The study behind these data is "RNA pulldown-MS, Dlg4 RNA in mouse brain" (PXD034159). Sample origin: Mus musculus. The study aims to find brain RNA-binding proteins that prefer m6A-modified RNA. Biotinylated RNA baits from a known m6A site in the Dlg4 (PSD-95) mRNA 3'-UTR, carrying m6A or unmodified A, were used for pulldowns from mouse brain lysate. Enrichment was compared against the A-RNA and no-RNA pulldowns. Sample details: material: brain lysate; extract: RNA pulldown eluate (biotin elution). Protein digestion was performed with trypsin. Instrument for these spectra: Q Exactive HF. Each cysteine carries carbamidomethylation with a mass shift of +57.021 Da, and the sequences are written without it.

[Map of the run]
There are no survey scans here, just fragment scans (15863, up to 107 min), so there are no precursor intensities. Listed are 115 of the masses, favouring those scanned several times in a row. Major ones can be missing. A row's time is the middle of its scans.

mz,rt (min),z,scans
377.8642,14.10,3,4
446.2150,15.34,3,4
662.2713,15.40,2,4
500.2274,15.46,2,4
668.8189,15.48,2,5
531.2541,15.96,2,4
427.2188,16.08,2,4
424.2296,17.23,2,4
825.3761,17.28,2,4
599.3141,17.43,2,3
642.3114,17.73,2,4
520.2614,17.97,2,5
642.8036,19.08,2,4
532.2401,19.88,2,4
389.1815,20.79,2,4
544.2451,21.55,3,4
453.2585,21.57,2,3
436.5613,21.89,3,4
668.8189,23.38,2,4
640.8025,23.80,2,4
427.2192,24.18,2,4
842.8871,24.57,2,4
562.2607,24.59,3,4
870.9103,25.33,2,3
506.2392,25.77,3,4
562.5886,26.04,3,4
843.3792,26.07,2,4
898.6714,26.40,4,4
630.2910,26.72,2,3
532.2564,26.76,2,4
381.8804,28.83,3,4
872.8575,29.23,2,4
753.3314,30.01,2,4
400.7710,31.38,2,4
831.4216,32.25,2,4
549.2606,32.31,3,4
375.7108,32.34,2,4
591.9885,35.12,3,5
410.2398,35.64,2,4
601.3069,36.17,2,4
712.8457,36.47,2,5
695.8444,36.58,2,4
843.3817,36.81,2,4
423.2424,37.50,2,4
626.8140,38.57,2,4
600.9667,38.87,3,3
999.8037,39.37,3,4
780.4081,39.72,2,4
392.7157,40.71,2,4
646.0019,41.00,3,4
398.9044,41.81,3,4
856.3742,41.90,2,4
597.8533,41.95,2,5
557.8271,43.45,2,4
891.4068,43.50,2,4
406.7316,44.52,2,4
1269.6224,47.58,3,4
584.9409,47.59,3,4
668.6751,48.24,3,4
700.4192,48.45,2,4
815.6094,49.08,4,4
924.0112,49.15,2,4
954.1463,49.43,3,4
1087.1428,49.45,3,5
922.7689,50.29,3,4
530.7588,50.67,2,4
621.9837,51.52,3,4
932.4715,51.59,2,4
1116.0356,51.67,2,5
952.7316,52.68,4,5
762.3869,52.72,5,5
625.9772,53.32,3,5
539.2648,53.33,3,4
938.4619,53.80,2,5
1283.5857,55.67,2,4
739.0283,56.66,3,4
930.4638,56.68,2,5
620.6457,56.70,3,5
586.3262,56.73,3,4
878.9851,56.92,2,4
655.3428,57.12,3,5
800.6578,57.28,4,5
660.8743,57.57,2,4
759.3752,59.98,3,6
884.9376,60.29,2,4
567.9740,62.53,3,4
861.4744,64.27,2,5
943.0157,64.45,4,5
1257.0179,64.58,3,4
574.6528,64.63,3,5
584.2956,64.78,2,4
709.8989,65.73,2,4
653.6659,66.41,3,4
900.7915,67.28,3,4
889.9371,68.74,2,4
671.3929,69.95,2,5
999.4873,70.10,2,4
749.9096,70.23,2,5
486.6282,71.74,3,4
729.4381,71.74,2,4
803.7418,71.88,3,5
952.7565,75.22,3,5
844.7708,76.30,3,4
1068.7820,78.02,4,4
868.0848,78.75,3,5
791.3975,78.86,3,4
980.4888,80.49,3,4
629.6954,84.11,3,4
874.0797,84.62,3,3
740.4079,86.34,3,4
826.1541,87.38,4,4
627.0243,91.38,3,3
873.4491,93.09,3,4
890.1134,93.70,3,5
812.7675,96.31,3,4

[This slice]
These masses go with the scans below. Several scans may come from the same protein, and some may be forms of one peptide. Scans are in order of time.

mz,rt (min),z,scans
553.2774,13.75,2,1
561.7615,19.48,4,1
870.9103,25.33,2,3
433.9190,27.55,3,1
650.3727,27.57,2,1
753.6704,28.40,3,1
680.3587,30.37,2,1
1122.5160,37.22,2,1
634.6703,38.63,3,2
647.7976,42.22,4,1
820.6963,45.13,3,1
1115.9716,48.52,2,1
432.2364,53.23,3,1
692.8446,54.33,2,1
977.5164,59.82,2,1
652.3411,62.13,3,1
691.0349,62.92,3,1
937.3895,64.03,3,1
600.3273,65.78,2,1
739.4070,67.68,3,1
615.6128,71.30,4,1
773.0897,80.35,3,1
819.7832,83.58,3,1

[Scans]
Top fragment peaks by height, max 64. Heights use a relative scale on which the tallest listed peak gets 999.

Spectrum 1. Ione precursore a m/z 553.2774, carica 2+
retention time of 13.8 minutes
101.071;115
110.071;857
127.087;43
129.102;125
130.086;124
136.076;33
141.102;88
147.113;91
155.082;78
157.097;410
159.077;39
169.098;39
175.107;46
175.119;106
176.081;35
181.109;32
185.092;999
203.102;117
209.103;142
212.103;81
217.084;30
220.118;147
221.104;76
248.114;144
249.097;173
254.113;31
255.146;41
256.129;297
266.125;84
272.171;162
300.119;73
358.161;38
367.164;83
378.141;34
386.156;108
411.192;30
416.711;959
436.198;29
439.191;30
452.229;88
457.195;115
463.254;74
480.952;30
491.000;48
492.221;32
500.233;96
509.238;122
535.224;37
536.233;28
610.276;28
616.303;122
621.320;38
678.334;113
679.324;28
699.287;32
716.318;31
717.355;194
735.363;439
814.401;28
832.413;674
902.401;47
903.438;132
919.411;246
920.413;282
Matched peaks: {"185.092": "b2-H2O", "416.711": "y10²⁺", "832.413": "y10", "735.363": "y9", "256.129": "b3-H2O", "717.355": "y9-H2O", "129.102": "y1-H2O", "130.086": "y1-NH3", "203.102": "b2", "678.334": "y8", "147.113": "y1", "452.229": "y11²⁺", "141.102": "internal AP-CO", "212.103": "internal PGG", "155.082": "internal PG", "463.254": "y5", "175.107": "a2", "127.087": "internal PG-CO", "169.098": "internal AP", "159.077": "internal SA", "621.320": "y7", "814.401": "y10-H2O"}
Peptide candidates:
1. TTAPGGSASAGTK [0.99]

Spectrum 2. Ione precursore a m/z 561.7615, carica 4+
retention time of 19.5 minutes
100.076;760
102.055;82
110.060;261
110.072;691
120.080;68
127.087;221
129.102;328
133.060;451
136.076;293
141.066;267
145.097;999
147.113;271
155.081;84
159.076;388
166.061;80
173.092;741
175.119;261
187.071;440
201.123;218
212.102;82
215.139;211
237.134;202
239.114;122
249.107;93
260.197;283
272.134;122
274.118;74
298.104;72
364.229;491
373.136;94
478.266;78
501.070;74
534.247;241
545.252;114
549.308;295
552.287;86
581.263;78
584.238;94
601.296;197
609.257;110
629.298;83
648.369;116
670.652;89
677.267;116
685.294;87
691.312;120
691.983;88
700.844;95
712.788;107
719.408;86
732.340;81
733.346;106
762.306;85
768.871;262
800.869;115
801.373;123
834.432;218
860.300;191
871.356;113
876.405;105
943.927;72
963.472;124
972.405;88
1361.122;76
Matched peaks: {"145.097": "a2", "173.092": "b2", "110.072": "imm. H", "129.102": "y1-H2O", "549.308": "y5", "260.197": "y2", "147.113": "y1", "768.871": "y14-CH4SO²⁺", "534.247": "y14³⁺", "834.432": "y8", "601.296": "y11²⁺", "963.472": "y9", "801.373": "y14²⁺ iso1", "691.312": "y19³⁺", "648.369": "y6", "800.869": "y14²⁺", "373.136": "internal GEAD", "719.408": "y7", "155.081": "b2-H2O", "629.298": "y17³⁺", "212.102": "b3-H2O", "102.055": "imm. E", "732.340": "y13²⁺", "478.266": "y4", "120.080": "imm. F"}
Peptide candidates:
1. ATGEADVHFDTHEDAVAAM(+15.99)LK [0.99]

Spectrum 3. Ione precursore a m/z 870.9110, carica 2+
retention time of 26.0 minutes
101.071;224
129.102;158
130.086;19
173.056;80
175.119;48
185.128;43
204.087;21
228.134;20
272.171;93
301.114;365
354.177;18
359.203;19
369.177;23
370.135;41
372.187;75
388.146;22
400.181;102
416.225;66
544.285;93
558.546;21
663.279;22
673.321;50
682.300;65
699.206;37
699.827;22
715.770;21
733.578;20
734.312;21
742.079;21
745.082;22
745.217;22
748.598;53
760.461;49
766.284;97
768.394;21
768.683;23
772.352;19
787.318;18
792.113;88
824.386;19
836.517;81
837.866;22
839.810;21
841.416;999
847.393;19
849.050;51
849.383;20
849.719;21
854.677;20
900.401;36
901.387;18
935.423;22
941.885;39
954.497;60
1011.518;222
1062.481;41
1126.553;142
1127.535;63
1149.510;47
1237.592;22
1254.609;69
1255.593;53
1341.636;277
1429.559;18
Matched peaks: none made
Peptide candidates: none found

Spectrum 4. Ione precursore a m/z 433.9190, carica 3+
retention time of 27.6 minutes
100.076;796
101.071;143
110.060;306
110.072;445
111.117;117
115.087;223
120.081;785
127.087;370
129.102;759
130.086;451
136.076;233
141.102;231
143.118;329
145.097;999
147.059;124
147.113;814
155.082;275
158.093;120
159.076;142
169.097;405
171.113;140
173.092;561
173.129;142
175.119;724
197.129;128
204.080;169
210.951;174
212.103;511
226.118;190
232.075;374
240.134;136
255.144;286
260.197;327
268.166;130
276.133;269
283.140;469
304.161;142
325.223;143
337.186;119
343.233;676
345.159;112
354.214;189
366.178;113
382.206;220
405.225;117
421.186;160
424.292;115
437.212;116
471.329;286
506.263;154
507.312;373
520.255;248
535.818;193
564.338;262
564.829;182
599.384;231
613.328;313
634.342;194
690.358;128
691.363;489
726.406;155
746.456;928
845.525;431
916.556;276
Matched peaks: {"145.097": "a2", "746.456": "y6", "147.113": "y1", "120.081": "imm. F", "129.102": "y1-H2O", "343.233": "y3", "173.092": "b2", "212.103": "b3-H2O", "283.140": "internal GGPA", "130.086": "y1-NH3", "845.525": "y7", "169.097": "internal PA", "507.312": "y9²⁺", "143.118": "internal AV-CO", "471.329": "y4", "916.556": "y8", "155.082": "b2-H2O", "276.133": "internal FQ", "564.338": "y11²⁺", "141.102": "internal PA-CO", "599.384": "y5", "535.818": "y10²⁺", "226.118": "internal GPA", "354.214": "internal QKP", "101.071": "imm. Q", "325.223": "y3-H2O", "159.076": "internal TG", "171.113": "internal AV", "268.166": "internal PAV", "197.129": "internal PV", "437.212": "b6-H2O", "366.178": "b5-H2O"}
Peptide candidates:
1. ATGGPAVFQKPVK [0.99]

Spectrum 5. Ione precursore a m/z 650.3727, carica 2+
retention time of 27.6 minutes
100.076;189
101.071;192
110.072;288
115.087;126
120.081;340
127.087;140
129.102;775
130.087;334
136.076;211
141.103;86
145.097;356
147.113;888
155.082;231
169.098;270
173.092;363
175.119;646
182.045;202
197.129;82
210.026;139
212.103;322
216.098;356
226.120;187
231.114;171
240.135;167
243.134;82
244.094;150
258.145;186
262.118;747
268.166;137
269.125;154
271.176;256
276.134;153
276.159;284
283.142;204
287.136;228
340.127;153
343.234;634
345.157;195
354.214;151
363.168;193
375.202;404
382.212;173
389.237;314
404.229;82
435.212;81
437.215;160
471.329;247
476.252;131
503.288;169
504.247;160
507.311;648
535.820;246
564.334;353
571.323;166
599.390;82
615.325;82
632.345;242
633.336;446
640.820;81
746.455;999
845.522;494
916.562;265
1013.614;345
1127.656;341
Same neutral mass as scan 4, in a different charge state and at about the same time. Shared peaks include scan 4's y4, y5, y6, y7, y8, y9²⁺, y10²⁺ and y11²⁺.
Matched peaks: {"746.455": "y6", "147.113": "y1", "129.102": "y1-H2O", "507.311": "y9²⁺", "343.234": "y3", "845.522": "y7", "375.202": "internal VFQ", "173.092": "b2", "145.097": "a2", "216.098": "internal TGG", "564.334": "y11²⁺", "1013.614": "y9", "1127.656": "y11", "120.081": "imm. F", "130.087": "y1-NH3", "212.103": "b3-H2O", "169.098": "internal PA", "916.562": "y8", "471.329": "y4", "535.820": "y10²⁺", "155.082": "b2-H2O", "287.136": "b4", "283.142": "internal GGPA", "101.071": "imm. Q", "226.120": "internal GPA", "437.215": "b6-H2O", "269.125": "b4-H2O", "276.134": "internal FQ", "354.214": "internal QKP", "268.166": "internal PAV", "141.103": "internal PA-CO", "197.129": "internal PV", "599.390": "y5", "404.229": "internal FQK"}
Peptide candidates:
1. ATGGPAVFQKPVK [0.99]

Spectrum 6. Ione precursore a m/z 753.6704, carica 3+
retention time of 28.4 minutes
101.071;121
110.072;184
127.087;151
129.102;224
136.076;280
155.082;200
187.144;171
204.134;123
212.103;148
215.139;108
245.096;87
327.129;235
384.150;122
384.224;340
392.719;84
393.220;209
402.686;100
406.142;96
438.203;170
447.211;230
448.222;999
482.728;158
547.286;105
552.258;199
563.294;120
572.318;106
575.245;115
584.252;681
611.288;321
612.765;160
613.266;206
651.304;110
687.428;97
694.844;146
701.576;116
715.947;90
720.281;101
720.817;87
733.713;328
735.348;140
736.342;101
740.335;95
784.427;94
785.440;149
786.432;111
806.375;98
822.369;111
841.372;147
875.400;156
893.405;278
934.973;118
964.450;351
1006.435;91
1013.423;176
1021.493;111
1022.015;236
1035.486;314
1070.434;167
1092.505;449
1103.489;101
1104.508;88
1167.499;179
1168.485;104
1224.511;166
Matched peaks: {"448.222": "y4", "584.252": "y11²⁺", "1092.505": "b13", "964.450": "b11", "384.224": "y4-CH4SO", "611.288": "y5", "1035.486": "b12", "136.076": "imm. Y", "893.405": "b10", "327.129": "internal PGGD", "447.211": "b10²⁺", "129.102": "y1-H2O", "613.266": "y12²⁺ iso1", "155.082": "internal GP", "552.258": "y11-CH4SO²⁺", "110.072": "imm. H", "1167.499": "y11", "1013.423": "y9", "438.203": "b10-H2O²⁺", "1070.434": "y10", "1224.511": "y12", "612.765": "y12²⁺", "482.728": "b11²⁺", "875.400": "b10-H2O", "127.087": "internal GP-CO", "212.103": "internal GPG", "841.372": "y7", "735.348": "b8", "204.134": "y2", "563.294": "b6", "575.245": "y11-H2O²⁺", "822.369": "b9", "547.286": "y5-CH4SO", "402.686": "b9-H2O²⁺", "740.335": "y6", "245.096": "internal PM(+15.99)"}
Peptide candidates:
1. SAHGPLGDSAAAGPGGDTEYPM(+15.99)GK [0.99]

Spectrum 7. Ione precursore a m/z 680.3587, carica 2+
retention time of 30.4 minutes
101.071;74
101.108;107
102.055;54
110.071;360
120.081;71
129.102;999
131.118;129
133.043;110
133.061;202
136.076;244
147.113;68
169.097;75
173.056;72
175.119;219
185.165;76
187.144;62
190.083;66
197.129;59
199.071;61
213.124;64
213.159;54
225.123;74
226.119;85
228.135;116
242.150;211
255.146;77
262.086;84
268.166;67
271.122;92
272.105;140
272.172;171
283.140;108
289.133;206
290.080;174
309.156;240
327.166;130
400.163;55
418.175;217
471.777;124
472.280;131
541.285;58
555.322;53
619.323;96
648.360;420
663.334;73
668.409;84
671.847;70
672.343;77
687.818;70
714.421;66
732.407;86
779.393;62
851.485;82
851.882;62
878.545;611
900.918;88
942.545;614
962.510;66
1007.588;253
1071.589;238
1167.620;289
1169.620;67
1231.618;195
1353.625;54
Matched peaks: {"942.545": "y8", "878.545": "y8-CH4SO", "648.360": "precursor-CH4SO²⁺", "1167.620": "y10-CH4SO", "1007.588": "y9-CH4SO", "1071.589": "y9", "175.119": "y1", "418.175": "b3", "289.133": "b2", "1231.618": "y10", "272.172": "y2", "272.105": "b2-NH3", "472.280": "y8²⁺ iso1", "471.777": "y8²⁺", "133.043": "imm. C(cam)", "101.108": "a1", "619.323": "y5", "271.122": "b2-H2O", "732.407": "y6", "668.409": "y6-CH4SO", "672.343": "precursor-NH3²⁺ iso1", "255.146": "y2-NH3", "671.847": "precursor-NH3²⁺", "400.163": "b3-H2O", "102.055": "imm. E", "555.322": "y5-CH4SO"}
Peptide candidates:
1. KCEPIIM(+15.99)TVPR [0.99]

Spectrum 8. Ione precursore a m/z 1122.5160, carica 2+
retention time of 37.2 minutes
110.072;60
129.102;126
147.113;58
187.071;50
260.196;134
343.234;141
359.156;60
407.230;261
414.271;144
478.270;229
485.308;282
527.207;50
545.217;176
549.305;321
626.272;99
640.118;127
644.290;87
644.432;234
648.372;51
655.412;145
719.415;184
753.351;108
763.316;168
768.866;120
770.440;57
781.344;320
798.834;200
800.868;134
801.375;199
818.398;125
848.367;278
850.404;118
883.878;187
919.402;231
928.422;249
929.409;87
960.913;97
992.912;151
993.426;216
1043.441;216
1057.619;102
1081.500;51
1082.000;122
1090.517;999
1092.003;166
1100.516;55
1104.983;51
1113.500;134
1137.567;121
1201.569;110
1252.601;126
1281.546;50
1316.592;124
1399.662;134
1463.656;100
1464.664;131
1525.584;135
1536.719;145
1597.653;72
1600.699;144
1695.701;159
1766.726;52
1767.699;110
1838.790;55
The same neutral mass as scan 2, at another charge, but 18 min later. The peaks in common include scan 2's y1, y2, y4, y5, y6, y7 and y14²⁺.
Matched peaks: {"1090.517": "precursor-CH4SO²⁺", "549.305": "y5", "781.344": "b8", "485.308": "y5-CH4SO", "848.367": "b16²⁺", "407.230": "y3", "928.422": "b9", "919.402": "b18²⁺", "478.270": "y4", "1043.441": "b10", "798.834": "b15²⁺", "801.375": "y14²⁺ iso1", "883.878": "b17²⁺", "719.415": "y7", "545.217": "b6", "763.316": "b14²⁺", "1695.701": "b16", "992.912": "b19²⁺", "655.412": "y7-CH4SO", "414.271": "y4-CH4SO", "343.234": "y3-CH4SO", "1113.500": "precursor-H2O²⁺", "260.196": "y2", "800.868": "y14²⁺", "1464.664": "y13 iso1", "129.102": "y1-H2O", "1316.592": "y12", "850.404": "y15²⁺", "1201.569": "y11", "753.351": "a8", "1463.656": "y13", "626.272": "b7-H2O", "644.290": "b7", "359.156": "b4", "110.072": "imm. H", "147.113": "y1", "770.440": "y8-CH4SO", "648.372": "y6", "1281.546": "b12", "187.071": "internal GE", "527.207": "b6-H2O"}
Peptide candidates:
1. ATGEADVHFDTHEDAVAAM(+15.99)LK [0.99]

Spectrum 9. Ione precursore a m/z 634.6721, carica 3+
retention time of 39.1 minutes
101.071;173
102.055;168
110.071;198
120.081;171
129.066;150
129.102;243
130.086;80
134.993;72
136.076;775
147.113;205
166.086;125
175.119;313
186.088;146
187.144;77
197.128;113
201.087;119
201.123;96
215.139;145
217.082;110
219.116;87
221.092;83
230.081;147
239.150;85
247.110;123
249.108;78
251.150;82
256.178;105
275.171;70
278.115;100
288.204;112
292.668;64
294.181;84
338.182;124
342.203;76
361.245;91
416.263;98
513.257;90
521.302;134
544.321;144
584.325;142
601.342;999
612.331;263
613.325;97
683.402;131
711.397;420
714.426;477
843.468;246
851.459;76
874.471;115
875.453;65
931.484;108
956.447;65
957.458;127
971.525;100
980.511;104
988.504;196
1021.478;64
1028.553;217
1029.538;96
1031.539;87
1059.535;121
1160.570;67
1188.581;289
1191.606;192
Matched peaks: {"601.342": "y5", "136.076": "imm. Y", "714.426": "y6", "711.397": "b6", "175.119": "y1", "1188.581": "b11", "612.331": "b5", "843.468": "y7", "1028.553": "y10", "988.504": "b9", "1191.606": "y11", "101.071": "imm. Q", "120.081": "b2-NH3²⁺", "102.055": "imm. E", "129.066": "internal GA", "186.088": "internal GQ", "544.321": "y4", "584.325": "y5-NH3", "683.402": "a6", "1059.535": "b10", "201.087": "internal AE", "874.471": "b7", "288.204": "y2", "931.484": "b8", "256.178": "b2", "278.115": "internal YGG", "971.525": "y9", "416.263": "y3", "513.257": "b4", "1031.539": "a10", "239.150": "b2-NH3", "221.092": "internal YG"}
Peptide candidates:
1. VRPCVVYGGAEIGQQIR [0.99]

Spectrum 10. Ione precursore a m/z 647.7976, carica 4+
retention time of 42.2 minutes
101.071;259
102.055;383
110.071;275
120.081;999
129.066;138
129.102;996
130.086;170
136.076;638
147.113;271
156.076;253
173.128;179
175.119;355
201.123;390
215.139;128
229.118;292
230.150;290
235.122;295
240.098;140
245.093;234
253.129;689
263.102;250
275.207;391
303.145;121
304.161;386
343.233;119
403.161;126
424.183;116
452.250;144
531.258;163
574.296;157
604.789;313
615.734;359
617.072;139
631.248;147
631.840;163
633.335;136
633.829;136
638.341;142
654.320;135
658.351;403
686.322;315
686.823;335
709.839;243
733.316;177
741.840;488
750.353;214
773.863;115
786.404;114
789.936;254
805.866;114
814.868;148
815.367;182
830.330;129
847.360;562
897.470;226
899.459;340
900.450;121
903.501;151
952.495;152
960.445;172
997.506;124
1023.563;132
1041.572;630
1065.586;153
Matched peaks: {"120.081": "imm. F", "129.102": "y1-H2O", "136.076": "imm. Y", "847.360": "b7", "741.840": "y13-NH3²⁺", "658.351": "y7", "275.207": "y2", "102.055": "imm. E", "686.823": "y12²⁺ iso1", "686.322": "y12²⁺", "604.789": "y11²⁺", "230.150": "b2", "147.113": "y1", "101.071": "imm. Q", "750.353": "y13²⁺", "815.367": "y14²⁺ iso1", "733.316": "b6", "960.445": "b8", "130.086": "y1-NH3", "531.258": "y10²⁺", "814.868": "y14²⁺", "654.320": "y12-CH4SO²⁺", "830.330": "b7-NH3", "997.506": "y10-CH4SO", "343.233": "b3", "424.183": "b7²⁺", "805.866": "y14-H2O²⁺", "786.404": "y8"}
Peptide candidates:
1. TKIDCDNLEQYFM(+15.99)QQGGGPDKK [0.99]

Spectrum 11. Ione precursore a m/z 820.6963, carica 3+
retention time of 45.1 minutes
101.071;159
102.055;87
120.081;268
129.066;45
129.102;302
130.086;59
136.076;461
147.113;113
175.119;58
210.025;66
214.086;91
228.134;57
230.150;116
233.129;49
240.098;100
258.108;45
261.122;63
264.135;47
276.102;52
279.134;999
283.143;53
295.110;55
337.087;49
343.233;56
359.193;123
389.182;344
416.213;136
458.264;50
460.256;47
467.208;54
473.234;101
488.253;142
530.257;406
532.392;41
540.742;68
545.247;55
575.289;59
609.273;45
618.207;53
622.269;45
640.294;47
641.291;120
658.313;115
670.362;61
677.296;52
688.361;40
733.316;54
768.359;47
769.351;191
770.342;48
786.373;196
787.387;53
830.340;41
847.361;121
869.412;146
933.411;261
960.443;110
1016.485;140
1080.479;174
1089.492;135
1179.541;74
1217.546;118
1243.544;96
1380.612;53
Against scan 10, the neutral mass is about 128.09 Da lighter. Recurring here: scan 10's b2, b3, b6, b7, b8 and y1. Shifted by that mass, divided by the ion's charge: scan 10's y7 to 530.257 (y6 here), y8 to 658.313 (y7 here), y10²⁺ to 467.208 (y9²⁺ here), y11²⁺ to 540.742 (y10²⁺ here), y12²⁺ to 622.269 (y11²⁺ here).
Matched peaks: {"136.076": "imm. Y", "530.257": "y6", "129.102": "y1-H2O", "120.081": "imm. F", "933.411": "y9", "786.373": "y8", "769.351": "y8-NH3", "1080.479": "y10", "101.071": "imm. Q", "869.412": "y9-CH4SO", "1016.485": "y10-CH4SO", "416.213": "y4", "1089.492": "b9", "359.193": "y3", "847.361": "b7", "641.291": "y7-NH3", "1217.546": "b10", "230.150": "b2", "658.313": "y7", "147.113": "y1", "960.443": "b8", "473.234": "y5", "240.098": "internal EQ-H2O", "1243.544": "y11", "102.055": "imm. E", "1179.541": "y11-CH4SO", "540.742": "y10²⁺", "130.086": "y1-NH3", "228.134": "internal NL", "343.233": "b3", "295.110": "internal FM(+15.99)", "545.247": "b9²⁺", "733.316": "b6", "467.208": "y9²⁺", "1380.612": "b11", "677.296": "y12-H2O²⁺", "276.102": "internal M(+15.99)Q", "458.264": "b4", "768.359": "y8-H2O", "258.108": "internal EQ", "609.273": "b10²⁺", "622.269": "y11²⁺", "830.340": "b7-NH3"}
Peptide candidates:
1. TKIDCDNLEQYFM(+15.99)QQGGGPDK [0.99]

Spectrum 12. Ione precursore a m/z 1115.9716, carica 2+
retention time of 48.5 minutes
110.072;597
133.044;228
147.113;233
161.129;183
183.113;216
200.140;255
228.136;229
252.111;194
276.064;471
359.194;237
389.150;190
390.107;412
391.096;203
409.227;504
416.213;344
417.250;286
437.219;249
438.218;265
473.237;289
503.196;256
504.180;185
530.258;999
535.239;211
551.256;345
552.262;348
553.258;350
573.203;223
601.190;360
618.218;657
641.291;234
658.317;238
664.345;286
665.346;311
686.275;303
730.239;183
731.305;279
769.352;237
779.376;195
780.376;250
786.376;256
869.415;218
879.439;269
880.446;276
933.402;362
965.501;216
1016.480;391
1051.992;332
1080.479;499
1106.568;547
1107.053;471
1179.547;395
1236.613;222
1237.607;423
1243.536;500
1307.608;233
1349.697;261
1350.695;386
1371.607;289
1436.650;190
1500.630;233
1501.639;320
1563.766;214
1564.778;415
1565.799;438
Against scan 11, this peptide measures about 229.14 Da lighter. Shared peaks include scan 11's y4, y5, y6, y7, y8, y9, y10 and y11. Moved by the same mass: scan 11's b6 to 504.180 (b4 here), b7 to 618.218 (b5 here), b8 to 731.305 (b6 here).
Matched peaks: {"530.258": "y6", "618.218": "b5", "1243.536": "y11", "1080.479": "y10", "390.107": "internal CDN", "1179.547": "y11-CH4SO", "1016.480": "y10-CH4SO", "933.402": "y9", "601.190": "b5-NH3", "416.213": "y4", "1501.639": "y13 iso1", "473.237": "y5", "1371.607": "y12", "731.305": "b6", "503.196": "internal CDNL", "786.376": "y8", "658.317": "y7", "359.194": "y3", "769.352": "y8-NH3", "641.291": "y7-NH3", "1307.608": "y12-CH4SO", "147.113": "y1", "1500.630": "y13", "133.044": "imm. C(cam)", "869.415": "y9-CH4SO", "391.096": "internal DCD", "389.150": "b3", "1436.650": "y13-CH4SO", "504.180": "b4"}
Peptide candidates:
1. IDCDNLEQYFM(+15.99)QQGGGPDK [0.99]

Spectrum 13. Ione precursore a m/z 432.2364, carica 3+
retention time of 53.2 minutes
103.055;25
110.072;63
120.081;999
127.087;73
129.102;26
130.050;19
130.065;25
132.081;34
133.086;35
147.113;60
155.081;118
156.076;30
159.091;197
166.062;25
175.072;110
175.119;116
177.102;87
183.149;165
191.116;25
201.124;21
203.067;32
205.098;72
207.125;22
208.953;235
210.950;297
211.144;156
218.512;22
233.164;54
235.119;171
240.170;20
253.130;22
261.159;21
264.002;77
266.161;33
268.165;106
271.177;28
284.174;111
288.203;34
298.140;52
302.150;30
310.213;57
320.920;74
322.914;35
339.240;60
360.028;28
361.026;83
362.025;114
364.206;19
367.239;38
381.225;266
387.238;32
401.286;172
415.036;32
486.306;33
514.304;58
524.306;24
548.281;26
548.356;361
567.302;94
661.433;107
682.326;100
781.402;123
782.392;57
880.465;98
Matched peaks: {"120.081": "imm. F", "381.225": "y3", "159.091": "imm. W", "235.119": "internal PH", "183.149": "internal PL-CO", "211.144": "internal PL", "781.402": "y6", "155.081": "internal GP", "284.174": "y2", "268.165": "internal GPL", "682.326": "y5", "880.465": "y7", "567.302": "y4", "177.102": "a2", "127.087": "internal GP-CO", "205.098": "b2", "110.072": "imm. H", "147.113": "y1", "514.304": "b5", "310.213": "internal PLV", "266.161": "y2-H2O", "486.306": "a5", "302.150": "b3", "129.102": "y1-H2O", "191.116": "y3²⁺", "524.306": "internal PLVVD", "207.125": "internal PH-CO", "364.206": "y9³⁺"}
Peptide candidates:
1. FGPLVVDWPHK [0.99]

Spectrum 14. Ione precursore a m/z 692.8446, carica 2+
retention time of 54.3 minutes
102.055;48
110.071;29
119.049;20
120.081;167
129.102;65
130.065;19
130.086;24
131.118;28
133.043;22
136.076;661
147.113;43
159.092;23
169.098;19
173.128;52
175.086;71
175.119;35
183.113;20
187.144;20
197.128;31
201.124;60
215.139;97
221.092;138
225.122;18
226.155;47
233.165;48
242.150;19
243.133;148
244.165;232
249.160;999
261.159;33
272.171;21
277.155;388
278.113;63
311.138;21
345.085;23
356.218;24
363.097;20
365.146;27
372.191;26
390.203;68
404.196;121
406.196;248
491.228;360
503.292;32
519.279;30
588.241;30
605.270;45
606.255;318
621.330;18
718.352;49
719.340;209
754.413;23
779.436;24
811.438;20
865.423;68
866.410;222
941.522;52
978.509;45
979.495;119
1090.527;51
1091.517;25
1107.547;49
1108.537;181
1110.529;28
Matched peaks: {"249.160": "a2", "136.076": "imm. Y", "277.155": "b2", "491.228": "y4", "606.255": "y5", "406.196": "b3", "244.165": "y2", "866.410": "y7", "719.340": "y6", "1108.537": "y9", "120.081": "imm. F", "243.133": "internal IE", "404.196": "y3", "979.495": "y8", "215.139": "internal IE-CO", "390.203": "internal ELF", "129.102": "y1-H2O", "1090.527": "y9-H2O", "233.165": "internal LF-CO", "102.055": "imm. E", "226.155": "y2-H2O", "147.113": "y1", "261.159": "internal LF", "588.241": "y5-H2O", "519.279": "b4", "372.191": "internal ELF-H2O", "1091.517": "y9-NH3", "356.218": "internal IEL", "130.086": "y1-NH3", "779.436": "b6", "345.085": "internal N(+0.98)SC-H2O", "133.043": "imm. C(cam)", "363.097": "internal N(+0.98)SC", "225.122": "internal IE-H2O"}
Peptide candidates:
1. YIELFLN(+0.98)SCPK [0.99]

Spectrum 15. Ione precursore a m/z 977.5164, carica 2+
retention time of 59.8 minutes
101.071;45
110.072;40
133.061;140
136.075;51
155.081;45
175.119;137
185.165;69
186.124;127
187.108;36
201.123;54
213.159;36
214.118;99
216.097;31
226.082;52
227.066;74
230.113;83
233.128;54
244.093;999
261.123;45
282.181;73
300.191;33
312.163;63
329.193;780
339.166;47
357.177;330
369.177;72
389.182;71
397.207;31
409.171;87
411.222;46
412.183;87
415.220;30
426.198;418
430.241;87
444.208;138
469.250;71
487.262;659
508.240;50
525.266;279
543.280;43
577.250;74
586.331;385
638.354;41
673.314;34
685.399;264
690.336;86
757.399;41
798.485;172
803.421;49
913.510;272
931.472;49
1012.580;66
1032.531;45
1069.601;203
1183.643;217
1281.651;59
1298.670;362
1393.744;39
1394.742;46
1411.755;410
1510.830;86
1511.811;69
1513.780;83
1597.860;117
Matched peaks: {"244.093": "b2", "329.193": "y3", "487.262": "y5", "426.198": "b4-H2O", "1411.755": "y14", "586.331": "y6", "1298.670": "y13", "357.177": "b3", "525.266": "b5-H2O", "913.510": "y9", "685.399": "y7", "1183.643": "y12", "1069.601": "y11", "798.485": "y8", "444.208": "b4", "175.119": "y1", "1597.860": "y16", "430.241": "y4", "1510.830": "y15", "227.066": "b2-NH3", "282.181": "internal LSV-H2O", "469.250": "y5-H2O", "185.165": "internal VL-CO", "1012.580": "y10", "312.163": "y3-NH3", "1281.651": "y13-NH3", "201.123": "internal LS", "226.082": "b2-H2O", "339.166": "b3-H2O", "1394.742": "y14-H2O iso1", "101.071": "imm. Q", "155.081": "internal PG", "543.280": "b5", "638.354": "b6-H2O", "1393.744": "y14-H2O", "213.159": "internal VL", "187.108": "internal SV", "300.191": "internal LSV", "216.097": "a2", "415.220": "internal SVLD"}
Peptide candidates:
1. DQLSVLDNGVDIVVGTPGR [0.99]

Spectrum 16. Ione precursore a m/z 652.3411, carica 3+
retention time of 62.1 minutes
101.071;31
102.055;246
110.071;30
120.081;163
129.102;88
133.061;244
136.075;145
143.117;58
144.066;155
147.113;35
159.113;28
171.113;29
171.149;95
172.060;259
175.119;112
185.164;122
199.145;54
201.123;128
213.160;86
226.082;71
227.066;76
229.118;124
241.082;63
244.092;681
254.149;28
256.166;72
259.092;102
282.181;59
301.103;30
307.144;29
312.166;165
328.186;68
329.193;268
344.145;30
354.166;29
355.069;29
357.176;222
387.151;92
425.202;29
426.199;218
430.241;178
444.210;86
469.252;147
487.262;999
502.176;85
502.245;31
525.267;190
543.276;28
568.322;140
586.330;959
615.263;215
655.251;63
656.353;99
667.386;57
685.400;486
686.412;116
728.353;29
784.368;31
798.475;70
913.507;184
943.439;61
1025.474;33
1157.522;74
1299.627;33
Compared with scan 15, the neutral mass is about 0.98 Da heavier. The peaks in common include scan 15's y1, y3, y4, y5, y6, y7, y8 and y9.
Matched peaks: {"487.262": "y5", "586.330": "y6", "244.092": "b2", "685.400": "y7", "329.193": "y3", "357.176": "b3", "426.199": "b4-H2O", "525.267": "b5-H2O", "913.507": "y9", "430.241": "y4", "312.166": "y3-NH3", "469.252": "y5-H2O", "568.322": "y6-H2O", "201.123": "internal LS", "229.118": "internal LD", "185.164": "internal VL-CO", "175.119": "y1", "656.353": "b6", "171.149": "internal VV-CO", "387.151": "internal DN(+0.98)GV", "444.210": "b4", "213.160": "internal VL", "227.066": "b2-NH3", "1157.522": "b11", "256.166": "internal VVG", "226.082": "b2-H2O", "798.475": "y8", "328.186": "internal VLD", "943.439": "b9", "667.386": "y7-H2O", "199.145": "internal VV", "1025.474": "b10-NH3", "101.071": "imm. Q", "344.145": "internal LDN(+0.98)", "543.276": "b5"}
Peptide candidates:
1. DQLSVLDN(+0.98)GVDIVVGTPGR [0.95]

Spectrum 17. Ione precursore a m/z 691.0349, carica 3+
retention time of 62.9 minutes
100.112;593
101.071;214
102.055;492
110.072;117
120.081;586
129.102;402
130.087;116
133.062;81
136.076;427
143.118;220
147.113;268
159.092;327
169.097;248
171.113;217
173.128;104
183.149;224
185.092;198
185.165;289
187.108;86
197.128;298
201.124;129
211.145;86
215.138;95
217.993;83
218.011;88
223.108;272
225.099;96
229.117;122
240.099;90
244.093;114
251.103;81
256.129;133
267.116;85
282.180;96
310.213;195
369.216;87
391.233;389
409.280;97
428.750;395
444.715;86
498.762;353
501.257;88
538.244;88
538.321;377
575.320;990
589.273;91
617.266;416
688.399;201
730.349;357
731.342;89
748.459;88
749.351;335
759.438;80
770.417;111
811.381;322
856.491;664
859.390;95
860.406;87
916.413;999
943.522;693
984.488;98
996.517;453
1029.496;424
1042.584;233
Matched peaks: {"916.413": "b9", "575.320": "y5", "943.522": "y9", "856.491": "y8", "120.081": "imm. F", "102.055": "imm. E", "1029.496": "b10", "617.266": "b6", "129.102": "y1-H2O", "428.750": "y8²⁺", "391.233": "y3", "730.349": "b7", "147.113": "y1", "169.097": "internal PA", "1042.584": "y10", "183.149": "internal LP-CO", "143.118": "internal GI-CO", "171.113": "internal GI", "688.399": "y6", "185.092": "internal SP", "256.129": "internal SPA", "110.072": "imm. H", "130.087": "y1-NH3", "282.180": "internal PAL", "225.099": "b2", "859.390": "b8", "589.273": "a6", "211.145": "internal LP", "187.108": "internal VS", "759.438": "y7"}
Peptide candidates:
1. SHSTGFIEGIVSPALPSPFK [0.99]

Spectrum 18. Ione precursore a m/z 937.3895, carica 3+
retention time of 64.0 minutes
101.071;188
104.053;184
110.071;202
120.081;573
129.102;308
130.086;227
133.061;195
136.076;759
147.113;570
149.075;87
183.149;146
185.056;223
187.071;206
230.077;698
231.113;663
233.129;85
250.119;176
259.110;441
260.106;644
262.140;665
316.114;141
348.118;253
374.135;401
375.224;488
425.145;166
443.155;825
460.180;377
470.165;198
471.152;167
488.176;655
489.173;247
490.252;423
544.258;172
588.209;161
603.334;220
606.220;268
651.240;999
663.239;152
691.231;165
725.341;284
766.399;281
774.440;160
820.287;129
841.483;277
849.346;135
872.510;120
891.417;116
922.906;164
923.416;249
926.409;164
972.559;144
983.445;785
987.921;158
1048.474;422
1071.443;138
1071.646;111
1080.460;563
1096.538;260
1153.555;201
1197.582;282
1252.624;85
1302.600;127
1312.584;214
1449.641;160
Matched peaks: {"651.240": "b5", "983.445": "y8", "136.076": "imm. Y", "230.077": "internal DN", "262.140": "y2", "231.113": "a2", "488.176": "b4", "120.081": "imm. F", "147.113": "y1", "1080.460": "y18²⁺", "375.224": "y3", "259.110": "b2", "490.252": "y4", "1048.474": "y18-CH4SO²⁺", "374.135": "b3", "460.180": "a4", "129.102": "y1-H2O", "725.341": "y12²⁺", "1197.582": "y10", "766.399": "y6", "1096.538": "y9", "130.086": "y1-NH3", "603.334": "y5", "187.071": "internal GE", "110.071": "imm. H", "470.165": "b4-H2O", "101.071": "imm. Q", "104.053": "imm. M", "471.152": "b4-NH3", "691.231": "b6-NH3", "922.906": "y15²⁺", "316.114": "internal GEE", "1071.443": "y18-H2O²⁺", "820.287": "b7-NH3"}
Peptide candidates:
1. (-17.03)-QFDNYGEEFTM(+15.99)HDTIGCYLDIDK [0.99]

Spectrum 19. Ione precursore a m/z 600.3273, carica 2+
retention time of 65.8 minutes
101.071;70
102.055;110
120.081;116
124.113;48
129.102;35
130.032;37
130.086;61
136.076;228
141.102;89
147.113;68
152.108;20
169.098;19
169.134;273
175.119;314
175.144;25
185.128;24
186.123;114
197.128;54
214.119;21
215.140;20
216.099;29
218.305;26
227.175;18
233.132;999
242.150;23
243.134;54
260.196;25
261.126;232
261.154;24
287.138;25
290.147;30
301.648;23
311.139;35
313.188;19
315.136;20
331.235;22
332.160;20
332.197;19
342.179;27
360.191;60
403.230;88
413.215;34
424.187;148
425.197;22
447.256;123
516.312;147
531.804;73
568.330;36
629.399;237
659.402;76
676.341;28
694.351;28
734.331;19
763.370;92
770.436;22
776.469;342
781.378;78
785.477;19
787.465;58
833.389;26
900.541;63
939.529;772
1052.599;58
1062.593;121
Matched peaks: {"233.132": "a2", "939.529": "y7", "776.469": "y6", "175.119": "y1", "629.399": "y5", "261.126": "b2", "136.076": "imm. Y", "424.187": "b3", "516.312": "y4", "120.081": "imm. F", "403.230": "y3", "360.191": "b3-CH4SO", "1052.599": "y8", "197.128": "b2-CH4SO", "568.330": "precursor-CH4SO²⁺", "311.139": "internal YF", "290.147": "y2", "227.175": "internal LL"}
Peptide candidates:
1. M(+15.99)IYFLLLDR [0.99]

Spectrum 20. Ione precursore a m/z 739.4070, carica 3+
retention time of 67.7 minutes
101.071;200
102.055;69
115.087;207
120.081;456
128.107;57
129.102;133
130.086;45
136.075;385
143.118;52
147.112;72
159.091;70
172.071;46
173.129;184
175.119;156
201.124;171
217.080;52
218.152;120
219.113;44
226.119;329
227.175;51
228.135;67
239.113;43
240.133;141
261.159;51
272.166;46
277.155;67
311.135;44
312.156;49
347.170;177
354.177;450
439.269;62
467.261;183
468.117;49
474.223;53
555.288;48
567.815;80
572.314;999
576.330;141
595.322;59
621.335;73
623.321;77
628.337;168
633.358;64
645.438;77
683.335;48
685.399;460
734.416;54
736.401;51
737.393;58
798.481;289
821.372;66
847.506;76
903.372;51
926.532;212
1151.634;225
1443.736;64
Matched peaks: {"572.314": "y5", "685.399": "y6", "120.081": "imm. F", "354.177": "internal PQQ", "136.075": "imm. Y", "226.119": "internal PQ", "798.481": "y7", "926.532": "y8", "101.071": "imm. Q", "173.129": "internal IS-CO", "467.261": "internal LPQQ", "347.170": "b3", "201.124": "internal IS", "175.119": "y1", "576.330": "y10²⁺", "567.815": "y10-NH3²⁺", "623.321": "b5", "102.055": "imm. E", "277.155": "internal YL", "595.322": "a5", "217.080": "internal SE", "227.175": "internal LI", "736.401": "b6", "555.288": "y5-NH3", "219.113": "b2"}
Peptide candidates:
1. FAQYLISELPQQILPTAQR [0.99]

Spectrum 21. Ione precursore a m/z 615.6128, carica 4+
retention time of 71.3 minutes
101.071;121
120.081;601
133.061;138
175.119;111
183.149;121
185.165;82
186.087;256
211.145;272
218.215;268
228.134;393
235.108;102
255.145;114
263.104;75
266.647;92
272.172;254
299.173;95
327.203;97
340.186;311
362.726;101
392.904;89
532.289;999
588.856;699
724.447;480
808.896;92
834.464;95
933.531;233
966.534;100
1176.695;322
Matched peaks: {"588.856": "y10²⁺", "724.447": "y6", "228.134": "b2", "1176.695": "y10", "340.186": "internal PLE", "272.172": "y2", "101.071": "imm. Q", "255.145": "y2-NH3", "175.119": "y1", "362.726": "y6²⁺", "327.203": "b3", "392.904": "y10³⁺"}
Peptide candidates:
1. LNVASELIQTTIPLELPQVKPR [0.90]

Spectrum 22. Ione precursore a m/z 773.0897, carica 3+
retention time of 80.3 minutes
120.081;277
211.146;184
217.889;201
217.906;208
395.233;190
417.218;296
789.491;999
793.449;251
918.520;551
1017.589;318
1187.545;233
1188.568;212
Matched peaks: {"789.491": "y7", "918.520": "y8", "1017.589": "y9", "417.218": "b4", "120.081": "imm. F", "793.449": "y15²⁺", "395.233": "y3"}
Peptide candidates:
1. GVIM(+15.99)VTDPPFGGLVEPLAITFK [0.90]

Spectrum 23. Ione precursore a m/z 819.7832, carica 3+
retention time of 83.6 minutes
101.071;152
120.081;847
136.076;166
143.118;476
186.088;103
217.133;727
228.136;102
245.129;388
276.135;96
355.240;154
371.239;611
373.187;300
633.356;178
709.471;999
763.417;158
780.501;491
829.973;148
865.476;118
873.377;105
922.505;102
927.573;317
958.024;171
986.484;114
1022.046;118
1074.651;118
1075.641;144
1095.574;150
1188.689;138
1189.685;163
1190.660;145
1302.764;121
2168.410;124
Matched peaks: {"709.471": "y6", "120.081": "imm. F", "217.133": "internal PF-CO", "371.239": "y3", "780.501": "y7", "143.118": "a2", "245.129": "internal PF", "927.573": "y8", "373.187": "internal PFQ", "958.024": "y17²⁺", "1189.685": "y10", "355.240": "y6²⁺", "101.071": "imm. Q", "1095.574": "y19²⁺", "829.973": "y14²⁺", "1302.764": "y11", "865.476": "y15²⁺", "1022.046": "y18²⁺", "1074.651": "y9", "186.088": "internal AN", "922.505": "y16²⁺", "276.135": "internal FQ"}
Peptide candidates:
1. GLPFQANAQDIIN(+0.98)FFAPLKPVR [0.75]
2. GLPFQANAQ(+0.98)DIINFFAPLKPVR [0.10]

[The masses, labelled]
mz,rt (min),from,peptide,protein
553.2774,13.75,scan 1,TTAPGGSASAGTK,Ckap5
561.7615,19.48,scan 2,ATGEADVHFDTHEDAVAAM(+15.99)LK,Grsf1
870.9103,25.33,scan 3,unknown,-
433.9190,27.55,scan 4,ATGGPAVFQKPVK,Brsk2
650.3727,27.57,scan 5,ATGGPAVFQKPVK,Brsk2
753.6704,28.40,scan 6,SAHGPLGDSAAAGPGGDTEYPM(+15.99)GK,Brsk2
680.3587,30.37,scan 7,KCEPIIM(+15.99)TVPR,Coro1c (or a close relative)
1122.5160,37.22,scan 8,ATGEADVHFDTHEDAVAAM(+15.99)LK,Grsf1
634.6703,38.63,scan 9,VRPCVVYGGAEIGQQIR,Ddx3x
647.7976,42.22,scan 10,TKIDCDNLEQYFM(+15.99)QQGGGPDKK,Ddx1
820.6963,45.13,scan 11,TKIDCDNLEQYFM(+15.99)QQGGGPDK,Ddx1
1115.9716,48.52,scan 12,IDCDNLEQYFM(+15.99)QQGGGPDK,Ddx1
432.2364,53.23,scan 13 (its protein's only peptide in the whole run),FGPLVVDWPHK,Cpeb3 (or a close relative) (rests on one peptide)
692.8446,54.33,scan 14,YIELFLN(+0.98)SCPK,Grsf1
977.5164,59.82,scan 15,DQLSVLDNGVDIVVGTPGR,Ddx1
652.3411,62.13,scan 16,DQLSVLDN(+0.98)GVDIVVGTPGR,Ddx1
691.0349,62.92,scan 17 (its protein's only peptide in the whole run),SHSTGFIEGIVSPALPSPFK,Nuak1 (rests on one peptide)
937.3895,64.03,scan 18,(-17.03)-QFDNYGEEFTM(+15.99)HDTIGCYLDIDK,Ddx1
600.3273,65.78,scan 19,M(+15.99)IYFLLLDR,Brsk2
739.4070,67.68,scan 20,FAQYLISELPQQILPTAQR,Zswim8
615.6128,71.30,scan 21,LNVASELIQTTIPLELPQVKPR,Aven
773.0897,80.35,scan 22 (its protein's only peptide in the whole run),GVIM(+15.99)VTDPPFGGLVEPLAITFK,Zcchc4 (rests on one peptide)
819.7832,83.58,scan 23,GLPFQANAQDIIN(+0.98)FFAPLKPVR (site uncertain),Grsf1

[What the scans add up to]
- Scans 2, 8, 14 and 23: 3 peptides of G-rich sequence factor 1 (Grsf1, Q8C5Q4). These scans cover residues 406-427, 438-458 and 467-477 of its 479 residues.
- Scans 4, 5, 6 and 19: 3 peptides of Serine/threonine-protein kinase BRSK2 (Brsk2, Q69Z98). These scans cover residues 333-341, 577-589 and 697-720 of its 735 residues.
- Scans 10, 11, 12, 15, 16 and 18: 5 peptides of ATP-dependent RNA helicase DDX1 (Ddx1, Q91VR5). These scans cover residues 178-200, 331-349 and 515-536 of its 740 residues.